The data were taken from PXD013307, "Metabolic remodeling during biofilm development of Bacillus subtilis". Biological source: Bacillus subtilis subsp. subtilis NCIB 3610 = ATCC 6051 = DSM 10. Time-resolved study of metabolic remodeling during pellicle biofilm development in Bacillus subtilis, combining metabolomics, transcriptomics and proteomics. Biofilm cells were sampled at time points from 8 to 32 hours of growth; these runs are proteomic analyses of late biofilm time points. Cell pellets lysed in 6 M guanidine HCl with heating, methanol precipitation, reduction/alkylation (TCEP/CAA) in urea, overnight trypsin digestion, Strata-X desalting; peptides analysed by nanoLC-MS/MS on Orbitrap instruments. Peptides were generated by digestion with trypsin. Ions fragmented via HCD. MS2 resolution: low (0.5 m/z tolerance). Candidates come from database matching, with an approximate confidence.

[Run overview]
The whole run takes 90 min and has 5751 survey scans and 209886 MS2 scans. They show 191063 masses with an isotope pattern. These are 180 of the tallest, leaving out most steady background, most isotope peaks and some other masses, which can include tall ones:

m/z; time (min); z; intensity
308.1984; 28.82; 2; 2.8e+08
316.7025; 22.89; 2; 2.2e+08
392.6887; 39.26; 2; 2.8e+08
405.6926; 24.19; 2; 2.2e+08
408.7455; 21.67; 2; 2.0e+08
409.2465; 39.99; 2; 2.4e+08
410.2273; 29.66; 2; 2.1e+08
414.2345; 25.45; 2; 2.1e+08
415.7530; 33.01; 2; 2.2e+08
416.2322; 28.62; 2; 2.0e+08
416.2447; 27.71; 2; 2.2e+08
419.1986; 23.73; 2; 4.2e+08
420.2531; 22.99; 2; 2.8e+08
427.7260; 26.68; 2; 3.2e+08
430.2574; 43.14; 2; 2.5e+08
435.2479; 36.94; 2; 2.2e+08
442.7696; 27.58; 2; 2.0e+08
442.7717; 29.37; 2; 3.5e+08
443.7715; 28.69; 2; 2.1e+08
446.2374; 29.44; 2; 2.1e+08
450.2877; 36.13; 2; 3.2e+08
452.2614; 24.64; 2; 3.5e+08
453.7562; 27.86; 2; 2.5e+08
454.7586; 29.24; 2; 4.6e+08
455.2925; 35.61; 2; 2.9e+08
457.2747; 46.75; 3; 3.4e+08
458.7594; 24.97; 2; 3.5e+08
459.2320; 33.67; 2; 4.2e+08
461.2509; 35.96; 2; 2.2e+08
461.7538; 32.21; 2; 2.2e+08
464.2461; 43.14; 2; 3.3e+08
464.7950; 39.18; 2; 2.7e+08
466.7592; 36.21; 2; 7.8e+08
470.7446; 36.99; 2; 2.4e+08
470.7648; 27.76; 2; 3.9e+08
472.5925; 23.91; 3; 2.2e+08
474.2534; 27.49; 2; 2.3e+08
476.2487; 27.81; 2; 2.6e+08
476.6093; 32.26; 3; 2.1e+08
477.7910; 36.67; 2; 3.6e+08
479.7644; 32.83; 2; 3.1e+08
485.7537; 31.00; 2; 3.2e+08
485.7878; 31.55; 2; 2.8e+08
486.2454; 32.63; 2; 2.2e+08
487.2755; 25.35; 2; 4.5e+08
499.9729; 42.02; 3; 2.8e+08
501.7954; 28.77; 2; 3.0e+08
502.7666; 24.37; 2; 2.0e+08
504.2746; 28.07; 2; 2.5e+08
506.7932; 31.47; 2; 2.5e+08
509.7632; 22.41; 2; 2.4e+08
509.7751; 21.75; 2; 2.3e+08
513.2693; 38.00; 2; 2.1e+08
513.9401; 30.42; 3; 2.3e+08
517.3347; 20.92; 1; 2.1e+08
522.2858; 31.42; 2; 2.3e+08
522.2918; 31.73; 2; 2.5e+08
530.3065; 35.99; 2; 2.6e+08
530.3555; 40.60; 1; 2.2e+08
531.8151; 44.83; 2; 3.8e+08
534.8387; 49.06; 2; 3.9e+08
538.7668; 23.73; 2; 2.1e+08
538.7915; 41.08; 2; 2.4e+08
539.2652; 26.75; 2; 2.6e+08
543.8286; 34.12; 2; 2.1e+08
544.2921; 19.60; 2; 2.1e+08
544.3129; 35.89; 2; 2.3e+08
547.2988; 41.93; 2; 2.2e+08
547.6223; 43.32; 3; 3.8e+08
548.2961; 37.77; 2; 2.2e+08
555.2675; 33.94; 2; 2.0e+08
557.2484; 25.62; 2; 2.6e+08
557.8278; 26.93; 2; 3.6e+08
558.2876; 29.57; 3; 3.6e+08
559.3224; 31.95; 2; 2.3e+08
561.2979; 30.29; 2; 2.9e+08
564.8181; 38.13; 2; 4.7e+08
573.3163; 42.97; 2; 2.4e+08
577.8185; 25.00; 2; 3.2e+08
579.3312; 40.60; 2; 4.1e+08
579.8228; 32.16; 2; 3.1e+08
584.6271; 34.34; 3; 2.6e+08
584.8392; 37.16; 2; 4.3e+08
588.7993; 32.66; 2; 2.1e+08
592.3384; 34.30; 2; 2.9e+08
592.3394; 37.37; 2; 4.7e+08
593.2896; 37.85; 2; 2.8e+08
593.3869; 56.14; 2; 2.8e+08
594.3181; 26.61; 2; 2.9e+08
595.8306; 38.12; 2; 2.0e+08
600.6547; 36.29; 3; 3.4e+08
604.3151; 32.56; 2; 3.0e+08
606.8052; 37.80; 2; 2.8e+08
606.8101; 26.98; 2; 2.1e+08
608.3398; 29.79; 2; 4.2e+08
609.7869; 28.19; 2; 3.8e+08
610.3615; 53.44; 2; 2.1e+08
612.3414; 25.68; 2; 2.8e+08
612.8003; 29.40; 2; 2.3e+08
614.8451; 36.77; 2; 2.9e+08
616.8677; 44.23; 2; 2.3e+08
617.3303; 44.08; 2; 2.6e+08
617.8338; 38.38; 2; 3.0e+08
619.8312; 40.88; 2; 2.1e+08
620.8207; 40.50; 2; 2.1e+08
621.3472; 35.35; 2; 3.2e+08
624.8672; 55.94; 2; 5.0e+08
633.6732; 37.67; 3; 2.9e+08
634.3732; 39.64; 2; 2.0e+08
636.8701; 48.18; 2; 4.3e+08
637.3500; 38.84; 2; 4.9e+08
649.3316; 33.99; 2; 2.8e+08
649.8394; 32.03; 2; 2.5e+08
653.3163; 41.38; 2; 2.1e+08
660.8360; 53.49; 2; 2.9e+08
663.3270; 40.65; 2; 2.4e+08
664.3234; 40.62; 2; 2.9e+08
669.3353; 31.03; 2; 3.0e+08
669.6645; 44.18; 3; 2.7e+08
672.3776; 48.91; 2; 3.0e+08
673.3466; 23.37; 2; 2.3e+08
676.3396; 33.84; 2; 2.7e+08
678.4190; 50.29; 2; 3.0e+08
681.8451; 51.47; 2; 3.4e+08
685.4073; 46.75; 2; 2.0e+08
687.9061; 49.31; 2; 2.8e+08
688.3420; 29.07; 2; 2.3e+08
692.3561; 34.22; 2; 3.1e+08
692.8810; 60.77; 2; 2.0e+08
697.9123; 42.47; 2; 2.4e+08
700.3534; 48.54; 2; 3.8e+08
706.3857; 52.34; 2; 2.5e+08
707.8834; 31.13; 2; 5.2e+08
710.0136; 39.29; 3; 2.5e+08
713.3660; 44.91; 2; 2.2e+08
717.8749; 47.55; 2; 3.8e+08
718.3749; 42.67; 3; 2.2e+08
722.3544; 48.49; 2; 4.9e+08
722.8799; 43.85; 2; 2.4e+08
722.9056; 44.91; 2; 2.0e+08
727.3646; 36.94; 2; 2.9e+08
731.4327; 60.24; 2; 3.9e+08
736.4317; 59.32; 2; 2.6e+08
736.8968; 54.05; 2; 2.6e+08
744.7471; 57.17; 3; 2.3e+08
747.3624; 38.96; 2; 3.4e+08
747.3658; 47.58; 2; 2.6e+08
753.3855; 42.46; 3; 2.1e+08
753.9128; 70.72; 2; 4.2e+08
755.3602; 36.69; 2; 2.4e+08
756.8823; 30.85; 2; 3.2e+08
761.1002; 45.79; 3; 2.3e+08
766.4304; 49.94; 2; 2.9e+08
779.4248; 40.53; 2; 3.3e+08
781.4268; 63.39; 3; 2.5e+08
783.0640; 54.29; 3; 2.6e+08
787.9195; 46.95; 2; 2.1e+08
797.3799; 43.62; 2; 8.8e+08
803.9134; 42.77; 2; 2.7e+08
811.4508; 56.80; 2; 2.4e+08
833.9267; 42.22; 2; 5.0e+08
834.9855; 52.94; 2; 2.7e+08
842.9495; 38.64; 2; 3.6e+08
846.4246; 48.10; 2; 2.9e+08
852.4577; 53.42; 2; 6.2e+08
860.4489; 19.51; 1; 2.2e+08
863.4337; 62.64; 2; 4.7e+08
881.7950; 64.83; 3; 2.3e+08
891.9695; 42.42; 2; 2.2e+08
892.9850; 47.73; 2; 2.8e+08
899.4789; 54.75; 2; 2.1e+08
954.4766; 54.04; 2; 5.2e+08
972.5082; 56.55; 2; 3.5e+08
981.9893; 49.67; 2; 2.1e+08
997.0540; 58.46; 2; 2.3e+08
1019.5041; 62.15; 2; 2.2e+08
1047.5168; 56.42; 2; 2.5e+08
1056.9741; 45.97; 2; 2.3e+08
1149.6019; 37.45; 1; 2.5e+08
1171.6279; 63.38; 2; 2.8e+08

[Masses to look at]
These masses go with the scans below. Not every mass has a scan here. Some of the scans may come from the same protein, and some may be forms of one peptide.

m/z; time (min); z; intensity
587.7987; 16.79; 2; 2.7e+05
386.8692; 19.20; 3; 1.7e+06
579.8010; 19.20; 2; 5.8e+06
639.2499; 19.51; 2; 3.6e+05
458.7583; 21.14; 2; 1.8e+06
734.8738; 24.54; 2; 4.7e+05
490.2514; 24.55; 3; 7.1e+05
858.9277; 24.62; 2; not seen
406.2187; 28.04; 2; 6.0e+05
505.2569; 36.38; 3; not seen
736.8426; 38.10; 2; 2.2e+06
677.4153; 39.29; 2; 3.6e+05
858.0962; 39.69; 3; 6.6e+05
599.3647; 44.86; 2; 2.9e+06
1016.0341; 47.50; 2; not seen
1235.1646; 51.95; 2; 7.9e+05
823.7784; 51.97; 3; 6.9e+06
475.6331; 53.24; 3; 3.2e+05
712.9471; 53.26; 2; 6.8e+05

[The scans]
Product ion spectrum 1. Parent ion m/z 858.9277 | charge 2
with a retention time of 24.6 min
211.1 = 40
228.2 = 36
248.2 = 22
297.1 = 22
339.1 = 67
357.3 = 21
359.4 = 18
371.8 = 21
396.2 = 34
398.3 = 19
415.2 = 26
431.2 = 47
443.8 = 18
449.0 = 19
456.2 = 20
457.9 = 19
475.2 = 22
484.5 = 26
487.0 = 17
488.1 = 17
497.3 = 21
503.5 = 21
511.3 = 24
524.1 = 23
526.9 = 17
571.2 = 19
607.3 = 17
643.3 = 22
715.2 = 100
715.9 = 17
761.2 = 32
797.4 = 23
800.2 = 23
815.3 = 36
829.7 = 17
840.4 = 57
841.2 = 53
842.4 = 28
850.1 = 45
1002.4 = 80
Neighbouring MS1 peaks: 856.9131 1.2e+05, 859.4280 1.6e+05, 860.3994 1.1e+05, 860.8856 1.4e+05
Fragment ions:
y3 +QQR: 431.2
y7: 761.2
y9 +QL: 1002.4
b2 +AR: 228.2
b4 +QF: 503.5
b6 +PD: 715.2
b2-NH3: 211.1
b3-NH3: 339.1
a4: 475.2
prec-H2O++: 850.1
First choice: ARQFPDQLSGGEQQR
Assignment confidence: 0.90
From: Cell division ATP-binding protein FtsE (ftsE, O34814)

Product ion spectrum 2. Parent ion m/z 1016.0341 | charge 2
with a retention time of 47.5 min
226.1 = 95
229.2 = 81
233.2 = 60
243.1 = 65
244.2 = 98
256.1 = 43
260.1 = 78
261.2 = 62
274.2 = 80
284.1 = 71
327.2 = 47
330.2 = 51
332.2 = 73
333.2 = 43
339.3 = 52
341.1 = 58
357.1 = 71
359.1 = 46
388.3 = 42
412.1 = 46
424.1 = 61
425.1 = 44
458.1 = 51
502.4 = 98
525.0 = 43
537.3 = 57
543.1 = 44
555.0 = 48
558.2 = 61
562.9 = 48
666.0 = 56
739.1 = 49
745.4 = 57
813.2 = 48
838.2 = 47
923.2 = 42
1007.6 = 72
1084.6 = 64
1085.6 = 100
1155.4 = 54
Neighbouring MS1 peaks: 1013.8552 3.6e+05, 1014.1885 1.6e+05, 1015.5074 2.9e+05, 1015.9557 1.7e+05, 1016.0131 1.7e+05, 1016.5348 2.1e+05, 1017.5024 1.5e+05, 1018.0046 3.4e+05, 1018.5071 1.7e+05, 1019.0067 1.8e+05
Fragment ions:
y2 +LK: 260.1
y3 +Q: 388.3
y4 +N: 502.4
y11++: 739.1
y13++ +PT: 838.2
b2 +LD: 229.2
b3 +K: 357.1
b3-H2O: 339.3
b5-H2O: 537.3
First choice: LDKPTPYYLQFYNQLK
Assignment confidence: 0.90
From: Uncharacterized HTH-type transcriptional regulator YdhC (ydhC, O05494)

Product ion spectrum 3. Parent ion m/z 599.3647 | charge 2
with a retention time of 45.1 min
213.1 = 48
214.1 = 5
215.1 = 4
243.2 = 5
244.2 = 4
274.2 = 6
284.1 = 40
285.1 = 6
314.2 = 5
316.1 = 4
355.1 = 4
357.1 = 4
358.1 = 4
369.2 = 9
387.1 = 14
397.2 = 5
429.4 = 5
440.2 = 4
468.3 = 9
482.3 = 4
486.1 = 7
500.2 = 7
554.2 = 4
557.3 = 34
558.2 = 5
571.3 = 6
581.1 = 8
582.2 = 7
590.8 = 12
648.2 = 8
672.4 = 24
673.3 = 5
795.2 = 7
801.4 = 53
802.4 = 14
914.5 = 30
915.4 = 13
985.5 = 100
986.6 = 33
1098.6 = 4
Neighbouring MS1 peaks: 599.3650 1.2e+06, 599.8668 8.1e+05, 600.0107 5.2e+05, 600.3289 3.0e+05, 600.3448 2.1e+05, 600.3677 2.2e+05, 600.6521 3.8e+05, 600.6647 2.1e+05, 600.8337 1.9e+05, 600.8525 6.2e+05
Fragment ions:
y2 +VR: 274.2
y3 +I: 387.1
y4 +I: 500.2
y5 +G: 557.3
y6 +D: 672.4
y7 +E: 801.4
y8 +I: 914.5
y9 +A: 985.5
y10 +I: 1098.6
b2 +VI: 213.1
b3 +A: 284.1
b4 +I: 397.2
y4-H2O: 482.3
a4 or y3-H2O: 369.2
y5 iso1: 558.2
y6 iso1: 673.3
y7 iso1: 802.4
y8 iso1: 915.4
y9 iso1: 986.6
First choice: VIAIEDGIIVR
Assignment confidence: 0.99
From: Cell division ATP-binding protein FtsE (ftsE, O34814)

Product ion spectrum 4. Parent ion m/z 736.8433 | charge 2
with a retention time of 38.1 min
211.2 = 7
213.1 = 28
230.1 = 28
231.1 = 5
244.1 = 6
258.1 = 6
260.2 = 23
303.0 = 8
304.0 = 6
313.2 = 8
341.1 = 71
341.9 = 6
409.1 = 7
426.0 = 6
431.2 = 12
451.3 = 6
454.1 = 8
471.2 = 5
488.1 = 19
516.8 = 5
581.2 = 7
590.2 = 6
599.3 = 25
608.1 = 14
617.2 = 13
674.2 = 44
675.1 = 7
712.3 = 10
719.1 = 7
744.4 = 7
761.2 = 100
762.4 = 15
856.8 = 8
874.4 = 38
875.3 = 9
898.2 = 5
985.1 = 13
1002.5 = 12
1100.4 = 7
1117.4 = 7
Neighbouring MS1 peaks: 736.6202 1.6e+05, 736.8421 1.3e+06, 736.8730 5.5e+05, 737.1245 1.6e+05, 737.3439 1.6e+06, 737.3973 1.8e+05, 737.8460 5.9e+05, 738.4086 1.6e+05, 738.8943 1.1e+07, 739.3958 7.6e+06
Against scan 1, the neutral mass is about 244.17 Da lighter. The peaks in common include scan 1's y3, y7 and y9. Moved by the same mass: that scan's b6 to 471.2 (b4 here).
Fragment ions:
y2 +QR: 303.0
y3 +Q: 431.2
y5 +GE: 617.2
y6 +G: 674.2
y7 +S: 761.2
y8 +L: 874.4
y9 +Q: 1002.5
y10 +D: 1117.4
y11++ +P: 608.1
b4: 471.2
b6 +QL: 712.3
y10-NH3: 1100.4
b4-NH3: 454.1
b5-H2O: 581.2
b5 or y5-H2O: 599.3
y6 iso1: 675.1
y7 iso1: 762.4
y8 iso1: 875.3
First choice: [Gln->pyro-Glu]-QFPDQLSGGEQQR
Assignment confidence: 0.99
From: Cell division ATP-binding protein FtsE (ftsE, O34814)

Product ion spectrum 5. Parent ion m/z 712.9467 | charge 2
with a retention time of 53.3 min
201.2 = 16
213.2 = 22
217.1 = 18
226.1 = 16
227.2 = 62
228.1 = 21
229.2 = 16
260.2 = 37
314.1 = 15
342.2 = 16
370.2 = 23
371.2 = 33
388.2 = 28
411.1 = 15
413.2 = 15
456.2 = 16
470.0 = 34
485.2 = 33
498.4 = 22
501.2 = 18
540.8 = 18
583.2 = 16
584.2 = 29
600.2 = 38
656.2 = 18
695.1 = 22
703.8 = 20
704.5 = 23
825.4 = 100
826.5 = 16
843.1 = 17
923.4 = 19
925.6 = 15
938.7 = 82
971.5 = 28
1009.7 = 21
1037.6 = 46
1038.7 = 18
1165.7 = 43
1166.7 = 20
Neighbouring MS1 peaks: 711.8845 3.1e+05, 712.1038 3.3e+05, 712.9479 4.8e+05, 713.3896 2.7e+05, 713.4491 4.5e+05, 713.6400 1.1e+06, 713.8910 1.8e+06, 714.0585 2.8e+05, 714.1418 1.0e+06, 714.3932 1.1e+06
Fragment ions:
y2 +LK: 260.2
y3 +Q: 388.2
y5 +LV: 600.2
b4: 498.4
b7 +VLD: 825.4
b7++: 413.2
b8 +L: 938.7
b8++: 470.0
b9 +V: 1037.6
b10 +Q: 1165.7
y3-H2O: 370.2
y3-NH3: 371.2
a9: 1009.7
y5-NH3 or b10++: 583.2
prec-H2O++: 703.8
b7 iso1: 826.5
b9 iso1: 1038.7
b10 iso1: 1166.7
First choice: RVLEVLDLVQLK
Assignment confidence: 0.90
From: Cell division ATP-binding protein FtsE (ftsE, O34814)

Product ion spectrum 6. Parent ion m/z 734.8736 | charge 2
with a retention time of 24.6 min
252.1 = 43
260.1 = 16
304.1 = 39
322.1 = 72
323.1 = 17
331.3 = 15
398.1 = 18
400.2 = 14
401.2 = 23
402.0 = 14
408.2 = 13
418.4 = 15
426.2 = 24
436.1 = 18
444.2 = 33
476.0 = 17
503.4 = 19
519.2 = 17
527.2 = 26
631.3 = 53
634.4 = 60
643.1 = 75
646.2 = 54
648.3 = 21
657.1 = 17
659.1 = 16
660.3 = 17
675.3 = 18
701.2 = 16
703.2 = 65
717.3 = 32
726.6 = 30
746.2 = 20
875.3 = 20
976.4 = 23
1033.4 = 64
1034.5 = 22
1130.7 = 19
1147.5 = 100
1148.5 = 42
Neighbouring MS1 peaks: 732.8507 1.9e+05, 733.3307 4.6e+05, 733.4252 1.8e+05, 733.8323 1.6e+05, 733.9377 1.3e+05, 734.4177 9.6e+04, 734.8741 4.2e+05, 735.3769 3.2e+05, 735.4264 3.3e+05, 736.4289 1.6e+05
Fragment ions:
y3 +IIR: 401.2
y5 +TE: 631.3
y7 +ED: 875.3
y8 +T: 976.4
y9 +G: 1033.4
y10 +N: 1147.5
y11++ +H: 643.1
b3 +AIH: 322.1
b4 +N: 436.1
b3-H2O: 304.1
a4: 408.2
prec-NH3++: 726.6
y9 iso1: 1034.5
y10 iso1: 1148.5
First choice: AIHNGTEDTEIIR
Assignment confidence: 0.99
From: Uncharacterized HTH-type transcriptional regulator YdhC (ydhC, O05494)

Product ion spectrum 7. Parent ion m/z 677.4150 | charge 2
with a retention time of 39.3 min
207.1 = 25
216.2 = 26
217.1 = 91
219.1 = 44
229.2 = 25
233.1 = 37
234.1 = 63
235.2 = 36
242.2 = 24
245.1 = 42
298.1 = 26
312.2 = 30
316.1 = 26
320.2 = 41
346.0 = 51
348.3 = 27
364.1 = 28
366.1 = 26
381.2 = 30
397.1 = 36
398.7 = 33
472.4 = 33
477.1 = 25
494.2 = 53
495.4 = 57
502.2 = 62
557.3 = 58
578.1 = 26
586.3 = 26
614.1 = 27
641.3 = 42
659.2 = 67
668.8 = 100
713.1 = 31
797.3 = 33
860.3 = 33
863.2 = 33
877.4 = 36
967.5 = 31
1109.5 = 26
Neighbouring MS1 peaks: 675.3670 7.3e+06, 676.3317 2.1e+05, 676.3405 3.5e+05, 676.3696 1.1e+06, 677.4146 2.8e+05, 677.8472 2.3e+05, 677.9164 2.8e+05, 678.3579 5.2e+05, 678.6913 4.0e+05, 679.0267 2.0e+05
Fragment ions:
y5: 557.3
b7: 797.3
b9 +GI: 967.5
First choice: RVIAIEDGIIVR
Assignment confidence: 0.60
From: Cell division ATP-binding protein FtsE (ftsE, O34814), if the peptide is right

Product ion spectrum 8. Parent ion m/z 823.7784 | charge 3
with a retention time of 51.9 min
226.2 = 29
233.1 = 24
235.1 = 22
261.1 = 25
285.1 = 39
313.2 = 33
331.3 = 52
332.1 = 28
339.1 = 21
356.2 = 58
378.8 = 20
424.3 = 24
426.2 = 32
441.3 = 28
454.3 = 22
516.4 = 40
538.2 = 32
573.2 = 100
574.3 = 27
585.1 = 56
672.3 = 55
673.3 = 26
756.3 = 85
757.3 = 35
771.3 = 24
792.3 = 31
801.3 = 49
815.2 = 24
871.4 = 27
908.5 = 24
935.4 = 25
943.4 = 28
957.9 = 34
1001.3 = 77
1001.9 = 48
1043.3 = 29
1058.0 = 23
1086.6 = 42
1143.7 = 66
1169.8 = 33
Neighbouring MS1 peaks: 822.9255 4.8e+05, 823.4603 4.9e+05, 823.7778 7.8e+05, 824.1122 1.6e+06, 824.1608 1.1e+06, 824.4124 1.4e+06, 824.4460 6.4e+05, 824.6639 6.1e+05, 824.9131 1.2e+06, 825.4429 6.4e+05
Fragment ions:
y4: 332.1
y6 +PS: 516.4
y7 +G: 573.2
y8 +V: 672.3
y9 +V: 771.3
y16++: 801.3
y18++ +TI: 908.5
y19++ +V: 957.9
y20++ +S: 1001.3
y21++ +I: 1058.0
b4: 356.2
b5++ +I: 235.1
b8 +SVT: 756.3
b8++: 378.8
b4-NH3: 339.1
b6-H2O: 538.2
a5: 441.3
y7 iso1: 574.3
y8 iso1: 673.3
b8 iso1: 757.3
First choice: ALNGISVTIHPGEFVYVVGPSGAGK
Assignment confidence: 0.90
From: Cell division ATP-binding protein FtsE (ftsE, O34814)

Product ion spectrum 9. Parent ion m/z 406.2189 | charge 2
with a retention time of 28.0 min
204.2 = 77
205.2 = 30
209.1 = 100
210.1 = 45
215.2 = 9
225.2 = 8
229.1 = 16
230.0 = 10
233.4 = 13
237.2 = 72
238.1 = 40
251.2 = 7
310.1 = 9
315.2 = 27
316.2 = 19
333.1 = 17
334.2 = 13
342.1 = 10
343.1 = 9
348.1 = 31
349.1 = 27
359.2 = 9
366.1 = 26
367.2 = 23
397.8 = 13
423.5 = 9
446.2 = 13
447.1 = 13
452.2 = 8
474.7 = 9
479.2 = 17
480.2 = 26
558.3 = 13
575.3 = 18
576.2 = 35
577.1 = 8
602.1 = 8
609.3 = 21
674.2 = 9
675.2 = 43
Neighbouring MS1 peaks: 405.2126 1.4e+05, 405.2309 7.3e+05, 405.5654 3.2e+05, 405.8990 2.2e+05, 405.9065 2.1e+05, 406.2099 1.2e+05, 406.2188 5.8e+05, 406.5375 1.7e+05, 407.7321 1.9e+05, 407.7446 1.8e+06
Fragment ions:
y2 +GK: 204.2
y3 +E: 333.1
y5 +LE: 575.3
b2 +HV: 237.2
b4 +LE: 479.2
y3-H2O: 315.2
y5-NH3: 558.3
a2: 209.1
First choice: HVLEEGK
Assignment confidence: 0.60
From: Uncharacterized HTH-type transcriptional regulator YdhC (ydhC, O05494), if the peptide is right

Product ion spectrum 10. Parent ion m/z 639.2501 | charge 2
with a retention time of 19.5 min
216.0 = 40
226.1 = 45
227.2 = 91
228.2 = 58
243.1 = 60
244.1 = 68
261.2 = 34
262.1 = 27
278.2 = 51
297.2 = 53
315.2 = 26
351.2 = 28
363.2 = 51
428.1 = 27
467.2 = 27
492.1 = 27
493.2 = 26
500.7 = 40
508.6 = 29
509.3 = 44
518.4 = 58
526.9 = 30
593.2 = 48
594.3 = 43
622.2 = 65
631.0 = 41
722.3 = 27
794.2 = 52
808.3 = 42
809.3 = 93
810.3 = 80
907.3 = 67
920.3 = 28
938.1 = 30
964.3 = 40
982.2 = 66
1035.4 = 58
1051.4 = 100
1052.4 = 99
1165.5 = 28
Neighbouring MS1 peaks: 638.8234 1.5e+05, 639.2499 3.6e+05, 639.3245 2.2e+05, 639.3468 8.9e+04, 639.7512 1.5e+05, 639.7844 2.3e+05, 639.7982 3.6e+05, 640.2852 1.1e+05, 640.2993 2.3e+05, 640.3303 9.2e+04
Fragment ions:
y2 +YD: 297.2
b3-NH3: 315.2
First choice: DESRGEYGSYD
Assignment confidence: 0.60
From: Cell division ATP-binding protein FtsE (ftsE, O34814), if the peptide is right

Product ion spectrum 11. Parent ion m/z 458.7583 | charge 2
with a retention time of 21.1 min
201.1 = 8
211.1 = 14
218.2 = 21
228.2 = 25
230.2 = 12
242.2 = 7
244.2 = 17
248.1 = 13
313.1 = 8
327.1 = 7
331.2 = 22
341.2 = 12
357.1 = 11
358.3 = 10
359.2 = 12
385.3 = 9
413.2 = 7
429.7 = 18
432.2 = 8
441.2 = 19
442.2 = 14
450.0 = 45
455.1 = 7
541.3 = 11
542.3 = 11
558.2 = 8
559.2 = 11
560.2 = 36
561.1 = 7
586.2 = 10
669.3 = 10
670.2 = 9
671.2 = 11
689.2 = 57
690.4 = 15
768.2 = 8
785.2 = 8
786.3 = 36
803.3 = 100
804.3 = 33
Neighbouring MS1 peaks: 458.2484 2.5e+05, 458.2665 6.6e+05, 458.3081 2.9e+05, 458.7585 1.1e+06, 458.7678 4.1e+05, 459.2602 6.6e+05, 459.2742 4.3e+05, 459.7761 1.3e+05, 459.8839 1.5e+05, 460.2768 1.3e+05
Fragment ions:
y2 +AK: 218.2
y3 +L: 331.2
y4++ +Q: 230.2
y5 +T: 560.2
y6 +E: 689.2
y7 +N: 803.3
b2 +IN: 228.2
b3 +E: 357.1
b5 +TQ: 586.2
y2-NH3: 201.1
y3-H2O: 313.1
y7-NH3: 786.3
b2-NH3: 211.1
b4-NH3: 441.2
a5: 558.2
prec-H2O++: 450.0
y5 iso1: 561.1
y6 iso1: 690.4
y7 iso1: 804.3
First choice: INETQLAK
Assignment confidence: 0.95
From: Uncharacterized HTH-type transcriptional regulator YdhC (ydhC, O05494)

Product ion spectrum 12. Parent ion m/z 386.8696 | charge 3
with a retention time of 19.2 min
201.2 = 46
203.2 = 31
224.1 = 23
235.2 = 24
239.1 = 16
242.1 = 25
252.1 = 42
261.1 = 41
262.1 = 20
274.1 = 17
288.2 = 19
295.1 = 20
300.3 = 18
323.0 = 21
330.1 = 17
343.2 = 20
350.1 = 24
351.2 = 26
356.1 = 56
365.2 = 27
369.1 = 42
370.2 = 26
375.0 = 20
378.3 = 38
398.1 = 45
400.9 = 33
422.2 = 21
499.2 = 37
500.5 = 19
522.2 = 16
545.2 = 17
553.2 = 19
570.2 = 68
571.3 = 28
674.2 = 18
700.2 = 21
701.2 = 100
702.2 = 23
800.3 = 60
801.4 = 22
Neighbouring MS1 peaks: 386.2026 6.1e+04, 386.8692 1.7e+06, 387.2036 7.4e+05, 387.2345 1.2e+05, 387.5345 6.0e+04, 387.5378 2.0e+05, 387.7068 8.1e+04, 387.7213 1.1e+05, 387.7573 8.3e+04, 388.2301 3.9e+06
Fragment ions:
y2 +NK: 261.1
y3 +H: 398.1
y4 +T: 499.2
y5 +A: 570.2
y6 +M: 701.2
y6++: 351.2
y7 +V: 800.3
y7++: 400.9
b6++: 295.1
b3-H2O: 242.1
y6 iso1: 702.2
y7 iso1: 801.4
First choice: GTTVVMATHNK
Assignment confidence: 0.99
From: Cell division ATP-binding protein FtsE (ftsE, O34814)

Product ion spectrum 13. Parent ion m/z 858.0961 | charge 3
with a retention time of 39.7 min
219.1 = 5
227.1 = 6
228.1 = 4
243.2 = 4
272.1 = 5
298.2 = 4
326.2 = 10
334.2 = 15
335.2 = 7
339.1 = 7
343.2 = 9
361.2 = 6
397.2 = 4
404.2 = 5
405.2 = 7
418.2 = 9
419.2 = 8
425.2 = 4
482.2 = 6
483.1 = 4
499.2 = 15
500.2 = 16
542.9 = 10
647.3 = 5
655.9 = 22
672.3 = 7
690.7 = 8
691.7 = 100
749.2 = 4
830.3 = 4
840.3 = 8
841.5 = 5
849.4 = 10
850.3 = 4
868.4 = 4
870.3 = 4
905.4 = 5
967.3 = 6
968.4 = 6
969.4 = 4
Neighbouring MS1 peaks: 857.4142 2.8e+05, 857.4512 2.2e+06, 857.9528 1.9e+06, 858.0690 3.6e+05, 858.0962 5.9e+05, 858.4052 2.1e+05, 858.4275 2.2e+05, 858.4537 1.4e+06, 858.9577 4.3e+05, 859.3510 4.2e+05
Fragment ions: -
First choice: unknown

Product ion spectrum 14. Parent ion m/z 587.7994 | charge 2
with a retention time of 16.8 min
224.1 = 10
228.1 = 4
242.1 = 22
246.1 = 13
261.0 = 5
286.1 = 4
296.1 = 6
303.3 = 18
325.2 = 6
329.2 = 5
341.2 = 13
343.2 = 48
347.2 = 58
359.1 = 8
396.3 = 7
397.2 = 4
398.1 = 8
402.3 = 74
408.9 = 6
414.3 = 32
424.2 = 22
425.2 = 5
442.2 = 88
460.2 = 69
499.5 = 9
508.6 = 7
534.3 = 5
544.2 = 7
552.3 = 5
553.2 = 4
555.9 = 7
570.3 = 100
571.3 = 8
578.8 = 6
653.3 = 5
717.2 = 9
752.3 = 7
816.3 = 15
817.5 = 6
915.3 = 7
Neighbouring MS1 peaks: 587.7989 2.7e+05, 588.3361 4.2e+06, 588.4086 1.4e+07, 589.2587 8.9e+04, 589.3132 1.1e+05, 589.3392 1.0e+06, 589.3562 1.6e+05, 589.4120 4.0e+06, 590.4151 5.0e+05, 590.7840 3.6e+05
Compared with scan 12, the neutral mass is about 16.00 Da heavier. The peaks in common include scan 12's y2, y3 and y5. Shifted by that mass: that scan's y6 to 717.2, y7 to 816.3.
Fragment ions:
y2 +NK: 261.0
y3 +H: 398.1
y5 +AT: 570.3
y6 +M[Oxidation]: 717.2
y7 +V: 816.3
y8 +V: 915.3
b4: 359.1
y5-H2O: 552.3
b3-H2O: 242.1
b4-H2O: 341.2
prec-H2O++: 578.8
y5 iso1: 571.3
y7 iso1: 817.5
First choice: GTTVVM[Oxidation]ATHNK
Assignment confidence: 0.99
From: Cell division ATP-binding protein FtsE (ftsE, O34814)

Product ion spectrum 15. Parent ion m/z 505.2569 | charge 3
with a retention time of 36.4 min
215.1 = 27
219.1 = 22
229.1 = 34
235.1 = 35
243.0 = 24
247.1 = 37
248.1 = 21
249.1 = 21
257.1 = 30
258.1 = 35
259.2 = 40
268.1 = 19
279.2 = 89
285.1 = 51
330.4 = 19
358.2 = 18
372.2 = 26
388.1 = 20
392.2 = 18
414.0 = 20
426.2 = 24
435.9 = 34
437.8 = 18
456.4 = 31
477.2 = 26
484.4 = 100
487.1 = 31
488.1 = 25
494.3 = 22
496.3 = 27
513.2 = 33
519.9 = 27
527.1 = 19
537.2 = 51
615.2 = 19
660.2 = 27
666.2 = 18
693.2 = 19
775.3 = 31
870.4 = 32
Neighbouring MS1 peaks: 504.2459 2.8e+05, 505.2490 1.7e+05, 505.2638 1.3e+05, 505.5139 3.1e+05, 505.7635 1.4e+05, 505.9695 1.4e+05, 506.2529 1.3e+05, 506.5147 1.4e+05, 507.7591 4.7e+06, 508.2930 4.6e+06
Fragment ions:
y3 +HNR: 426.2
y4 +S: 513.2
y5 +F: 660.2
y6 +D: 775.3
y6++: 388.1
y6+++: 259.2
y7++ +V: 437.8
y8++ +L: 494.3
y10++ +EL: 615.2
y11+++ +H: 456.4
b2 +FH: 285.1
b3 +E: 414.0
b4 +L: 527.1
a2 or y4++: 257.1
First choice: FHELLVDFSHNR
Assignment confidence: 0.99
From: Uncharacterized HTH-type transcriptional regulator YdhC (ydhC, O05494)

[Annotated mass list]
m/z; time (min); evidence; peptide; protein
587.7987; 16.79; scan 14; GTTVVM[Oxidation]ATHNK; ftsE
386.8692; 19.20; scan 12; GTTVVMATHNK; ftsE
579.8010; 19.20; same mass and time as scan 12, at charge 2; GTTVVMATHNK; ftsE
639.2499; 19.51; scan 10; DESRGEYGSYD (uncertain); ftsE, if the peptide is right
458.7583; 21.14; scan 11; INETQLAK; ydhC
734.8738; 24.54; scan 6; AIHNGTEDTEIIR; ydhC
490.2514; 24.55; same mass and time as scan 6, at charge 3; AIHNGTEDTEIIR; ydhC
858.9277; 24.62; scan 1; ARQFPDQLSGGEQQR; ftsE
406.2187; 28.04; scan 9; HVLEEGK (uncertain); ydhC, if the peptide is right
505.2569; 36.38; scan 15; FHELLVDFSHNR; ydhC
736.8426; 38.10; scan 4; [Gln->pyro-Glu]-QFPDQLSGGEQQR; ftsE
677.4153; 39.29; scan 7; RVIAIEDGIIVR (uncertain); ftsE, if the peptide is right
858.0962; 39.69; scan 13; unknown; -
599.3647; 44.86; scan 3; VIAIEDGIIVR; ftsE
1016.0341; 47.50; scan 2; LDKPTPYYLQFYNQLK; ydhC
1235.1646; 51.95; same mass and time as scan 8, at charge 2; ALNGISVTIHPGEFVYVVGPSGAGK; ftsE
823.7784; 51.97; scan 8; ALNGISVTIHPGEFVYVVGPSGAGK; ftsE
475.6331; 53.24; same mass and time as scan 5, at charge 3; RVLEVLDLVQLK; ftsE
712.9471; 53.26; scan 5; RVLEVLDLVQLK; ftsE

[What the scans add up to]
- Scans 1, 3, 4, 5, 8, 12 and 14: 6 peptides of Cell division ATP-binding protein FtsE (ftsE, O34814). These scans cover residues 17-41, 117-128, 131-145, 187-197 and 207-217 of its 228 residues. Scans 7 and 10 may belong here too.
- Scans 2, 6, 11 and 15: 4 peptides of Uncharacterized HTH-type transcriptional regulator YdhC (ydhC, O05494). These scans cover residues 6-21, 35-42, 122-134 and 139-150 of its 224 residues. Scan 9 may belong here too.